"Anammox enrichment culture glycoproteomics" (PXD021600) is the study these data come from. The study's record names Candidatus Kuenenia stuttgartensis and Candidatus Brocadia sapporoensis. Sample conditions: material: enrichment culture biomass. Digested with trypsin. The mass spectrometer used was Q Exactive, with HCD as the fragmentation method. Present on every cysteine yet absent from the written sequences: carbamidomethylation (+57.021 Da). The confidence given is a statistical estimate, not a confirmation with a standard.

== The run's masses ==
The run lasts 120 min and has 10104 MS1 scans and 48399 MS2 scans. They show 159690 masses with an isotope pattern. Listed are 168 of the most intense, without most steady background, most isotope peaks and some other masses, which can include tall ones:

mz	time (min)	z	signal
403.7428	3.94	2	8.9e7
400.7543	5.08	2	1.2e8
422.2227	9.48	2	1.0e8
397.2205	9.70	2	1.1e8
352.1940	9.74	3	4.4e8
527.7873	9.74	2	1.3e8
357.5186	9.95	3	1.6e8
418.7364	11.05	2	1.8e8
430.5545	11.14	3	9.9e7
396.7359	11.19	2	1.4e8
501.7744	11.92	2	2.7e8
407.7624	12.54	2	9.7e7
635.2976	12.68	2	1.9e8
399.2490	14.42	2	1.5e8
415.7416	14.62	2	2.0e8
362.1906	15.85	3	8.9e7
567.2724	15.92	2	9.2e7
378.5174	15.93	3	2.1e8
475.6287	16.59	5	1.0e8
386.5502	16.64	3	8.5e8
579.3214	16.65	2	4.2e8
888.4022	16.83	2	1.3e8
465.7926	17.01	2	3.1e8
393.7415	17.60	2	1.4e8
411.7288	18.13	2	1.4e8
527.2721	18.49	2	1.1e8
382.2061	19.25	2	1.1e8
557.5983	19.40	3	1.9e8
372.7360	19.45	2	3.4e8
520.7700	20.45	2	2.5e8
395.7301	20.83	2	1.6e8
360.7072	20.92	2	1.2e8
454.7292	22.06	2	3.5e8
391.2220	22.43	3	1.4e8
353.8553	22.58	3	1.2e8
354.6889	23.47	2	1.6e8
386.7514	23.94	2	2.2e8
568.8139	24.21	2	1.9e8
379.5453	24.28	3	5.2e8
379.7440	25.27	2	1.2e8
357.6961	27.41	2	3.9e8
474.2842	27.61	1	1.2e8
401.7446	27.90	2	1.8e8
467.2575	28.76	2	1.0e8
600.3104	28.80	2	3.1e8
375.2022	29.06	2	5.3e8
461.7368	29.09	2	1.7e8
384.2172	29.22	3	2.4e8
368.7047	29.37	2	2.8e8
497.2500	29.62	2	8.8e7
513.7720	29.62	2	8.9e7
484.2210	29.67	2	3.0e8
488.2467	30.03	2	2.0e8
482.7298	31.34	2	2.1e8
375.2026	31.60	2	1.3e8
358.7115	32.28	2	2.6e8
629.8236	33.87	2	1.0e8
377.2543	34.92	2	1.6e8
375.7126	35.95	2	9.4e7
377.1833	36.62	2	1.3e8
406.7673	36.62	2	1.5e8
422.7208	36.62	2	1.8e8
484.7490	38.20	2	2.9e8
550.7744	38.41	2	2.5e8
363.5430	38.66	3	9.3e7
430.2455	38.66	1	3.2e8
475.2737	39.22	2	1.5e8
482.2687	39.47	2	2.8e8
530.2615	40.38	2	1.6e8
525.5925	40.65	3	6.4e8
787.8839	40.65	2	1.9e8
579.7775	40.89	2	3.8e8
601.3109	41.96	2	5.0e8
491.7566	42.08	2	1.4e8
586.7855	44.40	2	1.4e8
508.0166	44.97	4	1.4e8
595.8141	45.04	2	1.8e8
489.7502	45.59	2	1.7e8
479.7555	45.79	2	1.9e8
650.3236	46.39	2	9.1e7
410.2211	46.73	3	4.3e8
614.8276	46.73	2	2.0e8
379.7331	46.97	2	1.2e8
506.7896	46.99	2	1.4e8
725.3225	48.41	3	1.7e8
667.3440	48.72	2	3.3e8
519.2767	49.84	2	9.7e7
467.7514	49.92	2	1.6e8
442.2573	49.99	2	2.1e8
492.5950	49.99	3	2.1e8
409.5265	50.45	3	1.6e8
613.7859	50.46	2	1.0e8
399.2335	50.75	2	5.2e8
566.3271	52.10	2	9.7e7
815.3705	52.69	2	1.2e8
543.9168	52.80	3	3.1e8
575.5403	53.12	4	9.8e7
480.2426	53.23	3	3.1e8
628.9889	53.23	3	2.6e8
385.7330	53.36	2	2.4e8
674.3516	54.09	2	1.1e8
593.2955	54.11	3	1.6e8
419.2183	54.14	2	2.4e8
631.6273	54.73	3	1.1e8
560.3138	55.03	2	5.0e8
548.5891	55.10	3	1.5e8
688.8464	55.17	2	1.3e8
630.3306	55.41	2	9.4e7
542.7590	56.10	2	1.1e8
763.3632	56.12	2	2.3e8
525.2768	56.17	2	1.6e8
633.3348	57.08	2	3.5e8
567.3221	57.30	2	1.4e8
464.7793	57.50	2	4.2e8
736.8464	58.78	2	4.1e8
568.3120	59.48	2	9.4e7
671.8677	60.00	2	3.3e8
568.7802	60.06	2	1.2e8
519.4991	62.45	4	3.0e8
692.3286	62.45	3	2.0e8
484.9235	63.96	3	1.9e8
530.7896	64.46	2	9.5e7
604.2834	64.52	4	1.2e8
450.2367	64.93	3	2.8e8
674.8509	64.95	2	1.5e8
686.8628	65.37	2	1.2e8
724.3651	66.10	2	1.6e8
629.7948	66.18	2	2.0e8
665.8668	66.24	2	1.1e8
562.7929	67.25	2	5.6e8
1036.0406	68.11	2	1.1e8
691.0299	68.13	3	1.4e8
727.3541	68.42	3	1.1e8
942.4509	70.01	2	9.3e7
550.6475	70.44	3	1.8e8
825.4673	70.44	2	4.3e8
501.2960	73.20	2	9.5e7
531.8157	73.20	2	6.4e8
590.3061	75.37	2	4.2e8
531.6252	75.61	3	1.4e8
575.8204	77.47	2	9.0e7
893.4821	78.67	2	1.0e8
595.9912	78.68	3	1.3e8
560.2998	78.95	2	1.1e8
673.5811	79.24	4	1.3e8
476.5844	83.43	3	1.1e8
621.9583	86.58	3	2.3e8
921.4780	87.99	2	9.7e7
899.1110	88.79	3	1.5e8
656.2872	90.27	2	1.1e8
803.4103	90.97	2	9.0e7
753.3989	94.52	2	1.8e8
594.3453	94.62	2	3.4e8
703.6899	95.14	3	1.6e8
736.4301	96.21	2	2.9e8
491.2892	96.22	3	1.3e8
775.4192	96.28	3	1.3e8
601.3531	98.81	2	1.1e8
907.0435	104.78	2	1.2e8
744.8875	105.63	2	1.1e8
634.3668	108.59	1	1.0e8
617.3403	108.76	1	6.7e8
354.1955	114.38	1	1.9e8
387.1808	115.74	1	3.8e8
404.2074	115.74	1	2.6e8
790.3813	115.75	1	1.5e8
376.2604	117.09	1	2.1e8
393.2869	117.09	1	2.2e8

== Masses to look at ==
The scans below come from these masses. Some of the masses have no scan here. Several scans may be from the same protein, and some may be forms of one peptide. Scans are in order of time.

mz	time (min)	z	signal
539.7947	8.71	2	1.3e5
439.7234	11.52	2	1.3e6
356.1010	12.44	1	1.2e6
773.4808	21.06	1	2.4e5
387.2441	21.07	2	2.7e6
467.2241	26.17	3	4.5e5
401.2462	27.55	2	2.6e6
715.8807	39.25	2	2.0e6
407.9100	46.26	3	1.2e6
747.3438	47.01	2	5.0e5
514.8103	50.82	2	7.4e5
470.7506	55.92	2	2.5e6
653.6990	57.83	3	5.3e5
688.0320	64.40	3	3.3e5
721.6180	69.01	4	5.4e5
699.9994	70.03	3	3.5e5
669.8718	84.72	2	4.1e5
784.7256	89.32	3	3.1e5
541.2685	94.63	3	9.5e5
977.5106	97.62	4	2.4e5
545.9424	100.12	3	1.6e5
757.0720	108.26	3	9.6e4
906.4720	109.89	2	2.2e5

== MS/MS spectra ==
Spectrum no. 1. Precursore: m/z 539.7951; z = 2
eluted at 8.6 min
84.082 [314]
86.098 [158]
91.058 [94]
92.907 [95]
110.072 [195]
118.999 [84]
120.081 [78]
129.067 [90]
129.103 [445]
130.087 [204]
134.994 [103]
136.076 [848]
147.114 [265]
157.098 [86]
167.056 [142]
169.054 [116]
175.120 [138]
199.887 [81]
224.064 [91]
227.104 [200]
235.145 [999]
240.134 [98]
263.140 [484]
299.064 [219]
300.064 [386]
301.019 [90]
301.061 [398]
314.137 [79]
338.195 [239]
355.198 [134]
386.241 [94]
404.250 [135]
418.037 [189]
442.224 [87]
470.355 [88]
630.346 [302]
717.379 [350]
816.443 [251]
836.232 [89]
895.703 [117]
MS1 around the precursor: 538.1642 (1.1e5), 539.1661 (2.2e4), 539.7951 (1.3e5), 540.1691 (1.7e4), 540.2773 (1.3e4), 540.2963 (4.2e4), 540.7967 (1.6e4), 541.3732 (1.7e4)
Marked peaks:
- y_1, 147.11
- y_3, 404.25
- y_5, 630.35
- y_6, 717.38
- y_7, 816.44
- b_2, 263.14
- y_1-18, 129.10
- y_1-17, 130.09
- y_3-18, 386.24
- a_2, 235.15
- internal PE, 227.10
- internal SPE, 314.14
- internal PEK, 355.20
- Imm-K-17, 84.08
- Imm-Y, 136.08
Rank 1: VYVSPEKEK [high]

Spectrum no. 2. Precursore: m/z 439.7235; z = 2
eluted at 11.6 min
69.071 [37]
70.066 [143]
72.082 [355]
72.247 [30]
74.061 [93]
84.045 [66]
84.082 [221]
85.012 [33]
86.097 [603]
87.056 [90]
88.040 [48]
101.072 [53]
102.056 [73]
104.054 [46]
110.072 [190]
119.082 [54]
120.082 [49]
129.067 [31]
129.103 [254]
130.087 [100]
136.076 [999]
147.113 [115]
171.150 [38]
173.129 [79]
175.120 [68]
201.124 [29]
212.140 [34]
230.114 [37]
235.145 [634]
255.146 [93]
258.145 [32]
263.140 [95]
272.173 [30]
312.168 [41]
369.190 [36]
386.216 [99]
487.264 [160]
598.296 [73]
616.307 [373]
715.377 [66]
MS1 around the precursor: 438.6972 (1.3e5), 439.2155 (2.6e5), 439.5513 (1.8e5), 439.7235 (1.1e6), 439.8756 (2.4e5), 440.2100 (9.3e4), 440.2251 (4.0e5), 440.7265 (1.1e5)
Marked peaks:
- y_1, 175.12
- y_2, 272.17
- y_4, 386.22
- y_5, 487.26
- y_6, 616.31
- y_7, 715.38
- b_2, 263.14
- y_2-17, 255.15
- y_3-17, 312.17
- y_4-17, 369.19
- y_6-18, 598.30
- a_2, 235.15
- Imm-P, 70.07
- Imm-V, 72.08
- Imm-T, 74.06
- Imm-E-18, 84.05
- Imm-E, 102.06
- Imm-Y, 136.08
Rank 1: YVETGGPR [high]

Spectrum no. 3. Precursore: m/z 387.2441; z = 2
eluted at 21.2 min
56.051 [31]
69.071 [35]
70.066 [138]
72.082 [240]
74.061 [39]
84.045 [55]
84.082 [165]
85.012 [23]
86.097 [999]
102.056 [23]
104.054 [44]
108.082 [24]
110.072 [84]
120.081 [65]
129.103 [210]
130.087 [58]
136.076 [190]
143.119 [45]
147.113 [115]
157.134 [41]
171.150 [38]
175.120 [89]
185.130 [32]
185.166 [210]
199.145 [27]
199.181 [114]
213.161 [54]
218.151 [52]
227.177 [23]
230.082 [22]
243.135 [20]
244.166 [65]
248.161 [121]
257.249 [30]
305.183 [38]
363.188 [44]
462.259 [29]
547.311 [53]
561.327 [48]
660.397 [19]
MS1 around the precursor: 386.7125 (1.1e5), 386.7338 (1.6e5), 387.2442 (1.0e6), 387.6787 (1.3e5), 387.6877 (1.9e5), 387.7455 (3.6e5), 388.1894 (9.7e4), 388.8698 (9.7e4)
Marked peaks:
- y_1, 147.11
- y_2, 248.16
- y_3, 363.19
- y_4, 462.26
- y_5, 561.33
- y_6, 660.40
- b_2, 213.16
- y_1-18, 129.10
- y_1-17, 130.09
- a_2, 185.17
- internal VV-28, 171.15
- internal VV, 199.15
- Imm-V, 72.08
- Imm-T, 74.06
- Imm-K-17, 84.08
- Imm-L/I, 86.10
Rank 1: LVVVDTK [fairly high]

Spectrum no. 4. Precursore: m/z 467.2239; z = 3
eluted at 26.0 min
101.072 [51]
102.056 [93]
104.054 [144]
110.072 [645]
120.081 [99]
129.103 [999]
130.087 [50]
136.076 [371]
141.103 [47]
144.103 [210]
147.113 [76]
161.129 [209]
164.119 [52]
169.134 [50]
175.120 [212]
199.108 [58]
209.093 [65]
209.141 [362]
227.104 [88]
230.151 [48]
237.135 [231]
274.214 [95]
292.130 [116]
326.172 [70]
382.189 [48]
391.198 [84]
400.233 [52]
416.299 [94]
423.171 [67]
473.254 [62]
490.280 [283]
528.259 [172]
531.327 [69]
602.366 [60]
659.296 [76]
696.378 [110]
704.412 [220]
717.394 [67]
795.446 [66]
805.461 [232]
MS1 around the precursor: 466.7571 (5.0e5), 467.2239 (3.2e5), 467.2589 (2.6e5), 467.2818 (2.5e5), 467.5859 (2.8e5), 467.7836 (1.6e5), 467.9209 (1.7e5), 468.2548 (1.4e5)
Marked peaks: nothing assigned
Rank 1: no peptide assigned

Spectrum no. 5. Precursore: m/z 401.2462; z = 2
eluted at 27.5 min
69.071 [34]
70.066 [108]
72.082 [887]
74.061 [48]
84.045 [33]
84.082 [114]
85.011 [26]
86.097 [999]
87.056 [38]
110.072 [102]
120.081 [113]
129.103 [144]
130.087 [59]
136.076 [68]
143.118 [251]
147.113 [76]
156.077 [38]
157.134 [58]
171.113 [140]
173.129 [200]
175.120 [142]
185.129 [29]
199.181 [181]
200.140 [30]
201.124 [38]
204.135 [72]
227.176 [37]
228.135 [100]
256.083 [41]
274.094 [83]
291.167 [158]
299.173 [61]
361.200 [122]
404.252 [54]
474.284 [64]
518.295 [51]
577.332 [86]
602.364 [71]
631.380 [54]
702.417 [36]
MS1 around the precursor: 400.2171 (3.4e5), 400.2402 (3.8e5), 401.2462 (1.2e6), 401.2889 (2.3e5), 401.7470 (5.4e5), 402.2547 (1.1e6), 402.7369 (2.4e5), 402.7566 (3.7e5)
Marked peaks:
- y_1, 147.11
- y_2, 204.14
- y_3, 291.17
- y_4, 404.25
- y_5, 518.30
- y_6, 631.38
- y_7, 702.42
- b_2, 171.11
- y_1-18, 129.10
- y_1-17, 130.09
- a_2, 143.12
- internal AL-28, 157.13
- internal IS-28, 173.13
- internal AL, 185.13
- internal LN-28, 200.14
- internal IS, 201.12
- internal LN, 228.14
- internal ALN, 299.17
- Imm-V, 72.08
- Imm-K-17, 84.08
- Imm-L/I, 86.10
- Imm-N, 87.06
Rank 1: VALNISGK [high]

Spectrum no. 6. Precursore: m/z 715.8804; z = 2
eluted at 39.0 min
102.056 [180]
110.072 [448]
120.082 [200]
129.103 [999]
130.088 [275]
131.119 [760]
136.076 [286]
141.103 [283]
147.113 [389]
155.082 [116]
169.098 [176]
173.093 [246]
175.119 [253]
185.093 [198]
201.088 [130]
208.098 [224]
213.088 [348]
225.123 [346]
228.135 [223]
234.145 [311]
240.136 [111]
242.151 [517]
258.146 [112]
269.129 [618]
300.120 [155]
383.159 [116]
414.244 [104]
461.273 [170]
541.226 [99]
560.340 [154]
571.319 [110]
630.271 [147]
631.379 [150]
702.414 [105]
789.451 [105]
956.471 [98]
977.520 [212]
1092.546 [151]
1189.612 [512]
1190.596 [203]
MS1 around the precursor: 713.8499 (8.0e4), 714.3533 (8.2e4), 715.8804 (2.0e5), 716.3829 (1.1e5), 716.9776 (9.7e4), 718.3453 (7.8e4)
Marked peaks:
- y_1, 147.11
- y_2, 234.15
- y_4, 461.27
- y_5, 560.34
- y_6, 631.38
- y_7, 702.41
- y_8, 789.45
- y_10, 977.52
- y_11, 1092.55
- y_12, 1189.61
- b_2, 242.15
- y_1-18, 129.10
- y_1-17, 130.09
- b_2-17, 225.12
- internal PDS, 300.12
Rank 1: LQPDSTSAAVNISK [high]

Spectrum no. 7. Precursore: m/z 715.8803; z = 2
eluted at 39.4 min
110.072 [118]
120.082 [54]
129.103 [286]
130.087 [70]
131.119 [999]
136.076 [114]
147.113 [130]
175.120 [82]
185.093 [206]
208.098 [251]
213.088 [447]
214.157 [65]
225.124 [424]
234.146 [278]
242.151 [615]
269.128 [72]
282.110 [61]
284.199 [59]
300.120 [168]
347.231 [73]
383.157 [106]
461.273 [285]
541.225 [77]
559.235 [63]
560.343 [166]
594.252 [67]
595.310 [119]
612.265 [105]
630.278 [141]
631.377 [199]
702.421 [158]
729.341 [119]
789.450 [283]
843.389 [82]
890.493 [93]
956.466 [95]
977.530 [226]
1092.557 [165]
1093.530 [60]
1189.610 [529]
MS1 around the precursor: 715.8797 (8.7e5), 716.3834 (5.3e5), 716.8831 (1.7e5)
The same precursor as scan 6 and at about the same time. Recurring here: scan 6's y_4, y_5, y_6, y_7, y_8, y_10, y_11 and y_12.
Marked peaks:
- y_1, 147.11
- y_2, 234.15
- y_3, 347.23
- y_4, 461.27
- y_5, 560.34
- y_6, 631.38
- y_7, 702.42
- y_8, 789.45
- y_9, 890.49
- y_10, 977.53
- y_11, 1092.56
- y_12, 1189.61
- y_12^2, 595.31
- b_2, 242.15
- b_7, 729.34
- y_1-18, 129.10
- y_1-17, 130.09
- b_2-17, 225.12
- a_2, 214.16
- internal PD-28, 185.09
- internal PD, 213.09
- internal PDS-18, 282.11
- internal PDS, 300.12
- internal PDSTSA, 559.24
Rank 1: LQPDSTSAAVNISK [high]

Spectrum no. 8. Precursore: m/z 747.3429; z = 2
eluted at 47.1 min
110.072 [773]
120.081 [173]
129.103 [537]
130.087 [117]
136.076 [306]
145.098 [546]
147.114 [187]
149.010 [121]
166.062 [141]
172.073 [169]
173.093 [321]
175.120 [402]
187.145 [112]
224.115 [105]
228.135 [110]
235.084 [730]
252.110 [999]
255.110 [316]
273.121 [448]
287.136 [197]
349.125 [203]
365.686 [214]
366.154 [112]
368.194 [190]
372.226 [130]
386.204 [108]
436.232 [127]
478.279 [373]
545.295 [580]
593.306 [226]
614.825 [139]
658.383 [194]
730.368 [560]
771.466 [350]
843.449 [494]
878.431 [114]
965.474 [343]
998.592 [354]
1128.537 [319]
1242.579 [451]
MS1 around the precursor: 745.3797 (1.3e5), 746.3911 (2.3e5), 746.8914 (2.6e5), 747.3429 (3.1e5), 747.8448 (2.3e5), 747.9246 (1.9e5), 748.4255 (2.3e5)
Marked peaks:
- y_1, 175.12
- y_3, 436.23
- y_8, 965.47
- y_9, 1128.54
- y_10, 1242.58
- b_2, 252.11
- b_3, 366.15
- b_2-17, 235.08
- b_3-17, 349.13
- a_2, 224.12
- Imm-H, 110.07
- Imm-F, 120.08
- Imm-Y, 136.08
Rank 1: NHNYSEAIENFR [high]

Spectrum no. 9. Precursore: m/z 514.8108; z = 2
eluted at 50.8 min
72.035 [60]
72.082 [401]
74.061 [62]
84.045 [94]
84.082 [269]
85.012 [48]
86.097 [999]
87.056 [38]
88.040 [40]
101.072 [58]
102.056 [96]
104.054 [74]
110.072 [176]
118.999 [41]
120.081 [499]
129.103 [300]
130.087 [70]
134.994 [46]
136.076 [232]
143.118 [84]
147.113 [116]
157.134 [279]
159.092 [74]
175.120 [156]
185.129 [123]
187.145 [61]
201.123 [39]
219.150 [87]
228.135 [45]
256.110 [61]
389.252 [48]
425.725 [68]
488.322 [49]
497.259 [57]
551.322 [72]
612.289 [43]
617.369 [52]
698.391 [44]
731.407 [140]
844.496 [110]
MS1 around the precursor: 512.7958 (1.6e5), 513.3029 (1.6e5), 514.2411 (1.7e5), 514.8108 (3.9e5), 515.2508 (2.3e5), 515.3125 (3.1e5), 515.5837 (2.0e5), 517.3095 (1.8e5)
Marked peaks:
- y_1, 175.12
- y_3, 389.25
- y_4, 488.32
- y_5, 617.37
- y_6, 731.41
- y_7, 844.50
- b_2, 185.13
- a_2, 157.13
- internal IN, 228.14
- Imm-V, 72.08
- Imm-T, 74.06
- Imm-E-18, 84.05
- Imm-L/I, 86.10
- Imm-N, 87.06
- Imm-E, 102.06
Rank 1: AIINEVITR [high]

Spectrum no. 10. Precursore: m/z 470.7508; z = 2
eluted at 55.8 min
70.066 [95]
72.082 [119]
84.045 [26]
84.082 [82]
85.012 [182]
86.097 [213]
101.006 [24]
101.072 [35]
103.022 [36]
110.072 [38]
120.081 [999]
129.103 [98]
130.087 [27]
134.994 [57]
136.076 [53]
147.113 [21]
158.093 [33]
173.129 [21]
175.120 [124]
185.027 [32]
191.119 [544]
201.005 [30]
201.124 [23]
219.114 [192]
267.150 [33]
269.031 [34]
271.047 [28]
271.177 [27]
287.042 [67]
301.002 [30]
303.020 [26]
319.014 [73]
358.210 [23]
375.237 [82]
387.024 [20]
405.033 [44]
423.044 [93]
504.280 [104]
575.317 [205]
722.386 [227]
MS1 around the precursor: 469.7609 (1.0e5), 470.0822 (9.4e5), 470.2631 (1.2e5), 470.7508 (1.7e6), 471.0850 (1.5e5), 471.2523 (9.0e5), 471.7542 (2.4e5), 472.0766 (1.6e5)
Marked peaks:
- y_1, 175.12
- y_3, 375.24
- y_4, 504.28
- y_5, 575.32
- y_6, 722.39
- b_2, 219.11
- y_1-17, 158.09
- y_2-17, 271.18
- y_3-17, 358.21
- a_2, 191.12
- internal SL-28, 173.13
- internal SL, 201.12
- Imm-E-18, 84.05
- Imm-L/I, 86.10
- Imm-F, 120.08
Rank 1: AFFAESLR [high]

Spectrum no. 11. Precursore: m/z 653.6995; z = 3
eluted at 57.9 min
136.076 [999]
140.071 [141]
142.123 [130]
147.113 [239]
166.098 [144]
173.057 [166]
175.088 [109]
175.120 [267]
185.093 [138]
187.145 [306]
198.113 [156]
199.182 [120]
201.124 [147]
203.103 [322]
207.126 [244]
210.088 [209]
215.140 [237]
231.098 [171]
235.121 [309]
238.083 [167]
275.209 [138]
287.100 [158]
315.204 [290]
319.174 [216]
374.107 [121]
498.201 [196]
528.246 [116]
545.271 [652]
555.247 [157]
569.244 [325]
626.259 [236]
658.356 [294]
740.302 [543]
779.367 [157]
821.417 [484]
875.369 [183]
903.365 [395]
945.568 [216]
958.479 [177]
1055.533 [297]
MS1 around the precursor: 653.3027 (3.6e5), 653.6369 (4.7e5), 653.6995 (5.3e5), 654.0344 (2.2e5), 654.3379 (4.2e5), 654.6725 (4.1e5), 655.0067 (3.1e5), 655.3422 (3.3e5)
Marked peaks:
- y_1, 147.11
- y_2, 275.21
- y_8, 945.57
- b_2, 215.14
- a_2, 187.15
Rank 1: ITNNTTQQIDTDLLIKK [fairly high]

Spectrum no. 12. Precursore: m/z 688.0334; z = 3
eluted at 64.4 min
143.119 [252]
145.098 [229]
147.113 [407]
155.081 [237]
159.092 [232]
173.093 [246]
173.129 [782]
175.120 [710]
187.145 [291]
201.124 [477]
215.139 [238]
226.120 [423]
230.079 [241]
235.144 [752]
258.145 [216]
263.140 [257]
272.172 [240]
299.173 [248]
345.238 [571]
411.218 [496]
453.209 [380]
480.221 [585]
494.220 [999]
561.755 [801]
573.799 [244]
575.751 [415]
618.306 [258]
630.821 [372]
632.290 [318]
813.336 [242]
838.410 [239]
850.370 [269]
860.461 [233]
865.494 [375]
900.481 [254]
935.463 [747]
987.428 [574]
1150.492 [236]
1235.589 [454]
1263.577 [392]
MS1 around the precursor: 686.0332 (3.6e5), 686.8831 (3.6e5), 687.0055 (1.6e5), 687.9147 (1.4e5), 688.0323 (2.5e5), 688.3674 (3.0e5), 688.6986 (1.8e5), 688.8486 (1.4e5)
Marked peaks:
- y_1, 175.12
- y_7, 838.41
- y_8, 935.46
- y_16^2, 900.48
- b_2, 263.14
- a_2, 235.14
Rank 1: YVVARPVNIDPGYINESR [low]

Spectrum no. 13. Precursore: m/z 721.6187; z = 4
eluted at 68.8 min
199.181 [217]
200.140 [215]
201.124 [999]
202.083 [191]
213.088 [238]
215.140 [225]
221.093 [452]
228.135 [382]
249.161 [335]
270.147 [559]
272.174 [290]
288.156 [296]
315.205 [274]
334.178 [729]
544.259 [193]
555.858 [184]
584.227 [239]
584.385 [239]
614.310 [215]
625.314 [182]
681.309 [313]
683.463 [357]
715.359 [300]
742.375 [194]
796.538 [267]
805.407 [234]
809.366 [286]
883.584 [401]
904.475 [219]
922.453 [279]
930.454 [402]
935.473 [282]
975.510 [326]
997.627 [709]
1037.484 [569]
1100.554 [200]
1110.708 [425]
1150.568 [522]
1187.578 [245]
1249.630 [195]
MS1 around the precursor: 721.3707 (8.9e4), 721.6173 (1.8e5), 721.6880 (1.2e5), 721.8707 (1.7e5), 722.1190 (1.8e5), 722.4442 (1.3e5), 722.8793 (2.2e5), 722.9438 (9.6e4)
Marked peaks:
- y_5, 614.31
- y_6, 715.36
- y_8, 930.45
- y_10, 1100.55
- y_11, 1187.58
- b_2, 201.12
- b_3, 288.16
- b_3-18, 270.15
Rank 1: SLSIQPDQQDIKENVSGLSQTAQMHK selected as M+1 [fairly high]

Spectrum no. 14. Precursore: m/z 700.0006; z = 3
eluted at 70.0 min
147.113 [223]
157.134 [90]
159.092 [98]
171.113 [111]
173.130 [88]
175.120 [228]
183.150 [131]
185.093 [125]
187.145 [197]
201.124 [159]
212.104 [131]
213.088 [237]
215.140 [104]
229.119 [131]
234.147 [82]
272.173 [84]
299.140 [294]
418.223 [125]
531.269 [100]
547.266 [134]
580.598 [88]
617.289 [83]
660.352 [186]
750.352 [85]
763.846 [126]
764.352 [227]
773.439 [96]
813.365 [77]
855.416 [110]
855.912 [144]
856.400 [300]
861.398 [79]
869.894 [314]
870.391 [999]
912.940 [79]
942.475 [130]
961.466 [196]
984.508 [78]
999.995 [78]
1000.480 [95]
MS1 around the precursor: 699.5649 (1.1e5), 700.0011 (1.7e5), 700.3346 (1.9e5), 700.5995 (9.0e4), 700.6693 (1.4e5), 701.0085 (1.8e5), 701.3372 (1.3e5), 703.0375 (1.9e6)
Marked peaks:
- y_1, 175.12
- y_3, 418.22
- y_4, 547.27
- y_5, 660.35
- y_6, 773.44
- a_2, 299.14
- Imm-W, 159.09
Rank 1: YYQAYHSSNPNLLEGWR [fairly high]

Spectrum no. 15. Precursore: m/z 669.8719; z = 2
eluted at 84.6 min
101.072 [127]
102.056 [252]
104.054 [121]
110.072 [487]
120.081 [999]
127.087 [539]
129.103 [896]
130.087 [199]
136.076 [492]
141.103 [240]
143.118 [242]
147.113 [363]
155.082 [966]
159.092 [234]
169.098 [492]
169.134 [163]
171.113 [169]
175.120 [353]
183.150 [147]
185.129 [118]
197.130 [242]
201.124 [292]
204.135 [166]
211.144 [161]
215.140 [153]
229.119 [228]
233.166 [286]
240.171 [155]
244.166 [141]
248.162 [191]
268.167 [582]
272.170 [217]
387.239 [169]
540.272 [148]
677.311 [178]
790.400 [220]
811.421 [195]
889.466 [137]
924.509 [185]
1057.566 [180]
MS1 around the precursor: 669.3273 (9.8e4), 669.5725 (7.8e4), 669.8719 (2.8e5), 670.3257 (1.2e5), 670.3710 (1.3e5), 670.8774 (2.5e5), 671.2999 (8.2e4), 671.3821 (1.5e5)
Marked peaks:
- y_1, 147.11
- y_2, 248.16
- y_4, 540.27
- y_7, 811.42
- y_8, 924.51
- b_2, 155.08
- b_3, 268.17
- y_1-18, 129.10
- y_1-17, 130.09
- a_2, 127.09
- a_3, 240.17
- internal PL-28, 183.15
- internal IA, 185.13
- internal SL, 201.12
- internal PL, 211.14
- Imm-E, 102.06
- Imm-F, 120.08
- Imm-Y, 136.08
Rank 1: GPLFIASLYETK [high]

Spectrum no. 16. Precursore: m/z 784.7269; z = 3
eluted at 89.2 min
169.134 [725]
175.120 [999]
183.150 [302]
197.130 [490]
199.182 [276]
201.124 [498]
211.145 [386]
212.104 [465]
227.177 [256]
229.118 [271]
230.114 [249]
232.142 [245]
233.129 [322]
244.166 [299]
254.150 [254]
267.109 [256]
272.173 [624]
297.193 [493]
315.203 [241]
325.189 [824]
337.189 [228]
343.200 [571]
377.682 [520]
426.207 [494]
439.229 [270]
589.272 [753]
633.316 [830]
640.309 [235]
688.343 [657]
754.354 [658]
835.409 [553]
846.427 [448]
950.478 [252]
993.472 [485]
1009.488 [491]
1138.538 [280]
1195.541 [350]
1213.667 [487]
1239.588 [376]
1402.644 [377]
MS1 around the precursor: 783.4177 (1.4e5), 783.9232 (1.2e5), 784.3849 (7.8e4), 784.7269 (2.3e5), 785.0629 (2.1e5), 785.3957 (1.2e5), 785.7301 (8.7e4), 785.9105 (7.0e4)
Marked peaks:
- y_1, 175.12
- y_2, 232.14
- y_5, 589.27
- y_6, 688.34
- y_7, 835.41
- y_9, 993.47
- y_11, 1195.54
- b_3, 230.11
- b_4, 343.20
- b_3-18, 212.10
- b_4-18, 325.19
- a_4, 315.20
- internal PVG, 254.15
Rank 1: AGTIIPVGTFAESDGTFVNNEGR [fairly high]

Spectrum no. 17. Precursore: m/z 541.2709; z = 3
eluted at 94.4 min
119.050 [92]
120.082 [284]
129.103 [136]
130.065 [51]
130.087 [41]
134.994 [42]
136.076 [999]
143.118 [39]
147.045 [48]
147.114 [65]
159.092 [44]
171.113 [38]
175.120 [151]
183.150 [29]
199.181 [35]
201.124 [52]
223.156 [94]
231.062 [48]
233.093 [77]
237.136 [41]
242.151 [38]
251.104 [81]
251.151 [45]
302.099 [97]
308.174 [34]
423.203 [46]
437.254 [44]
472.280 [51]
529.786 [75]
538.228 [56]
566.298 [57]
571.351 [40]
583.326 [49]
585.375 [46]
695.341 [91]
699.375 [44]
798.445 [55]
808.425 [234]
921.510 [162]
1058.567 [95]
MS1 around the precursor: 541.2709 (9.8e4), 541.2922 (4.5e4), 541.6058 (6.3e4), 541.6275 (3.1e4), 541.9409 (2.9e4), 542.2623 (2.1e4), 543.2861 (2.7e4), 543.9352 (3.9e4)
Marked peaks:
- y_1, 175.12
- y_3, 437.25
- y_4, 566.30
- y_5, 695.34
- y_6, 808.43
- y_7, 921.51
- y_8, 1058.57
- y_8^2, 529.79
- a_2, 251.10
- internal AV-28, 143.12
- internal AV, 171.11
- internal HI-28, 223.16
- internal DD, 231.06
- internal VH, 237.14
- internal HI, 251.15
- internal DDA, 302.10
- internal AVH, 308.17
- internal DAVH, 423.20
- Imm-Y, 136.08
Rank 1: YDDAVHILEEYVR [high]

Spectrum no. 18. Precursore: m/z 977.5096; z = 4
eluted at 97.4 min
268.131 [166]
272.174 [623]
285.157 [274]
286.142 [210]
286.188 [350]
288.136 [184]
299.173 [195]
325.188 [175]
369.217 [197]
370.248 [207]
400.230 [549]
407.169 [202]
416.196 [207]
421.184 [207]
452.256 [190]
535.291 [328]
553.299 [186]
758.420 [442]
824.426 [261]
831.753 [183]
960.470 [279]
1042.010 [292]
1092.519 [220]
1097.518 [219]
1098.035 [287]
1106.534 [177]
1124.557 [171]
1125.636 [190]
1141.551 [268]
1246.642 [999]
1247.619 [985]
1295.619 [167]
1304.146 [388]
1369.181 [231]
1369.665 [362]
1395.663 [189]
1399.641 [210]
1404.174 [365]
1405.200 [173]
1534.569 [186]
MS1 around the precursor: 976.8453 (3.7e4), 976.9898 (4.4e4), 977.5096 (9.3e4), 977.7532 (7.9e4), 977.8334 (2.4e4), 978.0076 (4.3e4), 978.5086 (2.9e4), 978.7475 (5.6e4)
Marked peaks:
- y_3, 400.23
- y_6, 758.42
- y_8, 960.47
- y_11, 1399.64
- y_17^2, 1042.01
- y_19^2, 1141.55
- y_21^2, 1246.64
- y_22^2, 1304.15
- y_24^2, 1404.17
- y_18-17^2, 1097.52
- y_22-17^2, 1295.62
- y_24-17^2, 1395.66
- b_4-18, 369.22
- internal GLGG, 285.16
- internal QGI, 299.17
Rank 1: ALTTTTIGLGGIAEDPLAQGIQQEKEFYSDKTEPQR selected as M+1 [fairly high]

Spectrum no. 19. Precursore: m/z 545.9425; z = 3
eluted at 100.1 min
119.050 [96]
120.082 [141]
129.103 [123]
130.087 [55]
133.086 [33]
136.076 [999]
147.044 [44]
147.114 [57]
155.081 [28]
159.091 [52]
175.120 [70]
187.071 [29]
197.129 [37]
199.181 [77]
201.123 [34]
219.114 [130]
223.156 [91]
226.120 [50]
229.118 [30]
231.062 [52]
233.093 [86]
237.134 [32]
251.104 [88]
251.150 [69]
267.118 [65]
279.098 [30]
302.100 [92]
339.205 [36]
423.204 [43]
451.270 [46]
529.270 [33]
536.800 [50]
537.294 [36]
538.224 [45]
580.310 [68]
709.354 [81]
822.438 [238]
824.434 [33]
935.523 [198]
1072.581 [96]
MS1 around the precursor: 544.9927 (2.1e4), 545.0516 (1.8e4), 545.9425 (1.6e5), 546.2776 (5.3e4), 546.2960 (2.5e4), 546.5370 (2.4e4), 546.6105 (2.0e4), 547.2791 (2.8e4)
Relative to scan 17, the neutral mass is about 14.01 Da heavier. The peaks in common include scan 17's y_1. Shifted by that mass: scan 17's y_4 to 580.31, y_5 to 709.35, y_6 to 822.44, y_7 to 935.52, y_8 to 1072.58.
Marked peaks:
- y_1, 175.12
- y_4, 580.31
- y_5, 709.35
- y_6, 822.44
- y_7, 935.52
- y_8, 1072.58
- y_8^2, 536.80
- b_2, 279.10
- a_2, 251.10
- internal DA, 187.07
- internal HI-28, 223.16
- internal DD, 231.06
- internal VH, 237.13
- internal HI, 251.15
- internal DDA, 302.10
- Imm-Y, 136.08
Rank 1: YDDAVHILEE(me)YVR [low]; alternatively YDDAVHILEEYVR(me) [very low]
The peaks do not settle the modification site.

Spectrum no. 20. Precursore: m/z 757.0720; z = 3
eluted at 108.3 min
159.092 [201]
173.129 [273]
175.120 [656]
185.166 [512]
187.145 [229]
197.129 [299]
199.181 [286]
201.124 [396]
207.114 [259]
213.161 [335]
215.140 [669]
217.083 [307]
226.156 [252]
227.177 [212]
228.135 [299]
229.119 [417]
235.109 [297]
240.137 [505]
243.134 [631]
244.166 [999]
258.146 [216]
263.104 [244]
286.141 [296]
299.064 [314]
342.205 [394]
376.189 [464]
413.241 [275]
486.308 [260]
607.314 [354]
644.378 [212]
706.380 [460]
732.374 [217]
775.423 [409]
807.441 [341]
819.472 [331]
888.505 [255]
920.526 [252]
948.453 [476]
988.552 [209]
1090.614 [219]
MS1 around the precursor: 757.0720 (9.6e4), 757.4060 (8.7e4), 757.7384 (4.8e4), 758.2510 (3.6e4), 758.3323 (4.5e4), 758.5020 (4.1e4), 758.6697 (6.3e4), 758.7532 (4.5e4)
Marked peaks:
- y_2, 244.17
- y_5, 607.31
- y_6, 706.38
- y_7, 819.47
- b_2, 217.08
- b_8, 948.45
- y_2-18, 226.16
- internal ELV, 342.21
- internal DFL, 376.19
Rank 1: SELKNFNDFLIELVESFPK [fairly high]

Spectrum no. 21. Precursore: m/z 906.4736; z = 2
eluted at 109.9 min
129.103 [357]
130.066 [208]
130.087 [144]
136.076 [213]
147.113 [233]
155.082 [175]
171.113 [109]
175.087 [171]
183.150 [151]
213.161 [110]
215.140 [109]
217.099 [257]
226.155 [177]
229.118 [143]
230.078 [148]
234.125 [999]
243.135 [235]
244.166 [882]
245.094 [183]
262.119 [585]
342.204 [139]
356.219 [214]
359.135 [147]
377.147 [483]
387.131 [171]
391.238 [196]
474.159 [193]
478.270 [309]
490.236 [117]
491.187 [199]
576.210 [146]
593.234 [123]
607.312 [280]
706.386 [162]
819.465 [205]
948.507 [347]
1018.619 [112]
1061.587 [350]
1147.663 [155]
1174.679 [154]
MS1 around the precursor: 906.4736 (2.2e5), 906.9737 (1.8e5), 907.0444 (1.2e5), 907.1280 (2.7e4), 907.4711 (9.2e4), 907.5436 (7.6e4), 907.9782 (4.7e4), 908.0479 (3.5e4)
Against scan 20, the neutral mass is about 457.26 Da lighter. Shared peaks include scan 20's y_2, y_5, y_6 and y_7. Moved by the same mass: that scan's b_8 to 491.19 (b_4 here).
Marked peaks:
- y_1, 147.11
- y_2, 244.17
- y_3, 391.24
- y_4, 478.27
- y_5, 607.31
- y_6, 706.39
- y_7, 819.47
- y_8, 948.51
- y_9, 1061.59
- y_10, 1174.68
- b_2, 262.12
- b_4, 491.19
- y_1-18, 129.10
- y_1-17, 130.09
- y_2-18, 226.16
- b_2-17, 245.09
- b_3-17, 359.14
- b_4-17, 474.16
- a_2, 234.13
- internal LV, 213.16
- internal IE-28, 215.14
- internal VE, 229.12
- internal ND, 230.08
- internal IE, 243.14
- internal ELV, 342.20
- internal LIE, 356.22
- internal FND, 377.15
- internal NDFL, 490.24
Rank 1: NFNDFLIELVESFPK [fairly high]

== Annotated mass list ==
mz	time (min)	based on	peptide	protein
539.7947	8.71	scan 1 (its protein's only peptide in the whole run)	VYVSPEKEK	Uncharacterized protein (A0A2C9CAX8) (rests on one peptide)
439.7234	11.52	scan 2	YVETGGPR	Exported protein (Q1PV56)
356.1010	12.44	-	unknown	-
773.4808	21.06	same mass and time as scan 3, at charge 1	LVVVDTK	-
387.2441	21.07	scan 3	LVVVDTK	-
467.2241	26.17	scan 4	unknown	-
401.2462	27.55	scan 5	VALNISGK	Exported protein (Q1PV56)
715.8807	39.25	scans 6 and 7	LQPDSTSAAVNISK	Uncharacterized protein (Q1Q2S0)
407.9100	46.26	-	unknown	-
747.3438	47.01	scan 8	NHNYSEAIENFR	Uncharacterized protein (Q1Q2S0)
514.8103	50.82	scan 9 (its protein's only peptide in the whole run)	AIINEVITR	Uncharacterized protein (Q1PVX0) (rests on one peptide)
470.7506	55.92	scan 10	AFFAESLR	Uncharacterized protein (Q1Q2S0)
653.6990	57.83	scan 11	ITNNTTQQIDTDLLIKK	Exported protein (Q1PV56)
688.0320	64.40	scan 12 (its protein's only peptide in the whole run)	YVVARPVNIDPGYINESR (uncertain)	GTP-binding protein (Q1Q7M9), if the peptide is right (rests on one peptide)
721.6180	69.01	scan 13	SLSIQPDQQDIKENVSGLSQTAQMHK selected as M+1	Uncharacterized protein (Q1Q2S0)
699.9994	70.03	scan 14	YYQAYHSSNPNLLEGWR	nuoG
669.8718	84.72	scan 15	GPLFIASLYETK	nuoG
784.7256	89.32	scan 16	AGTIIPVGTFAESDGTFVNNEGR	nuoG
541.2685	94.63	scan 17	YDDAVHILEEYVR	Uncharacterized protein (Q1Q2S0)
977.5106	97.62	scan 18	ALTTTTIGLGGIAEDPLAQGIQQEKEFYSDKTEPQR selected as M+1	Exported protein (Q1PV56)
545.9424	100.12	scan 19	YDDAVHILEE(me)YVR (uncertain)	Uncharacterized protein (Q1Q2S0), if the peptide is right
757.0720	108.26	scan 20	SELKNFNDFLIELVESFPK	nuoG
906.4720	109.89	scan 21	NFNDFLIELVESFPK	nuoG

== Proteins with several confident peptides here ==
- Scans 2, 5, 11 and 18: 4 peptides of Exported protein (KsCSTR_00780, Q1PV56, Kuenenia stuttgartiensis). These scans cover residues 27-34, 78-94 and 97-140 of its 197 residues.
- Scans 6, 7, 8, 10, 13 and 17: 5 peptides of Uncharacterized protein (KsCSTR_20330, Q1Q2S0, Kuenenia stuttgartiensis). These scans cover residues 63-74, 139-160, 270-282 and 330-355 of its 362 residues. Scan 19 may belong here too.
- Scans 14, 15, 16, 20 and 21: 5 peptides of NADH-quinone oxidoreductase (nuoG, Q1Q755, Kuenenia stuttgartiensis). These scans cover residues 428-439, 605-627, 631-647 and 661-679 of its 904 residues.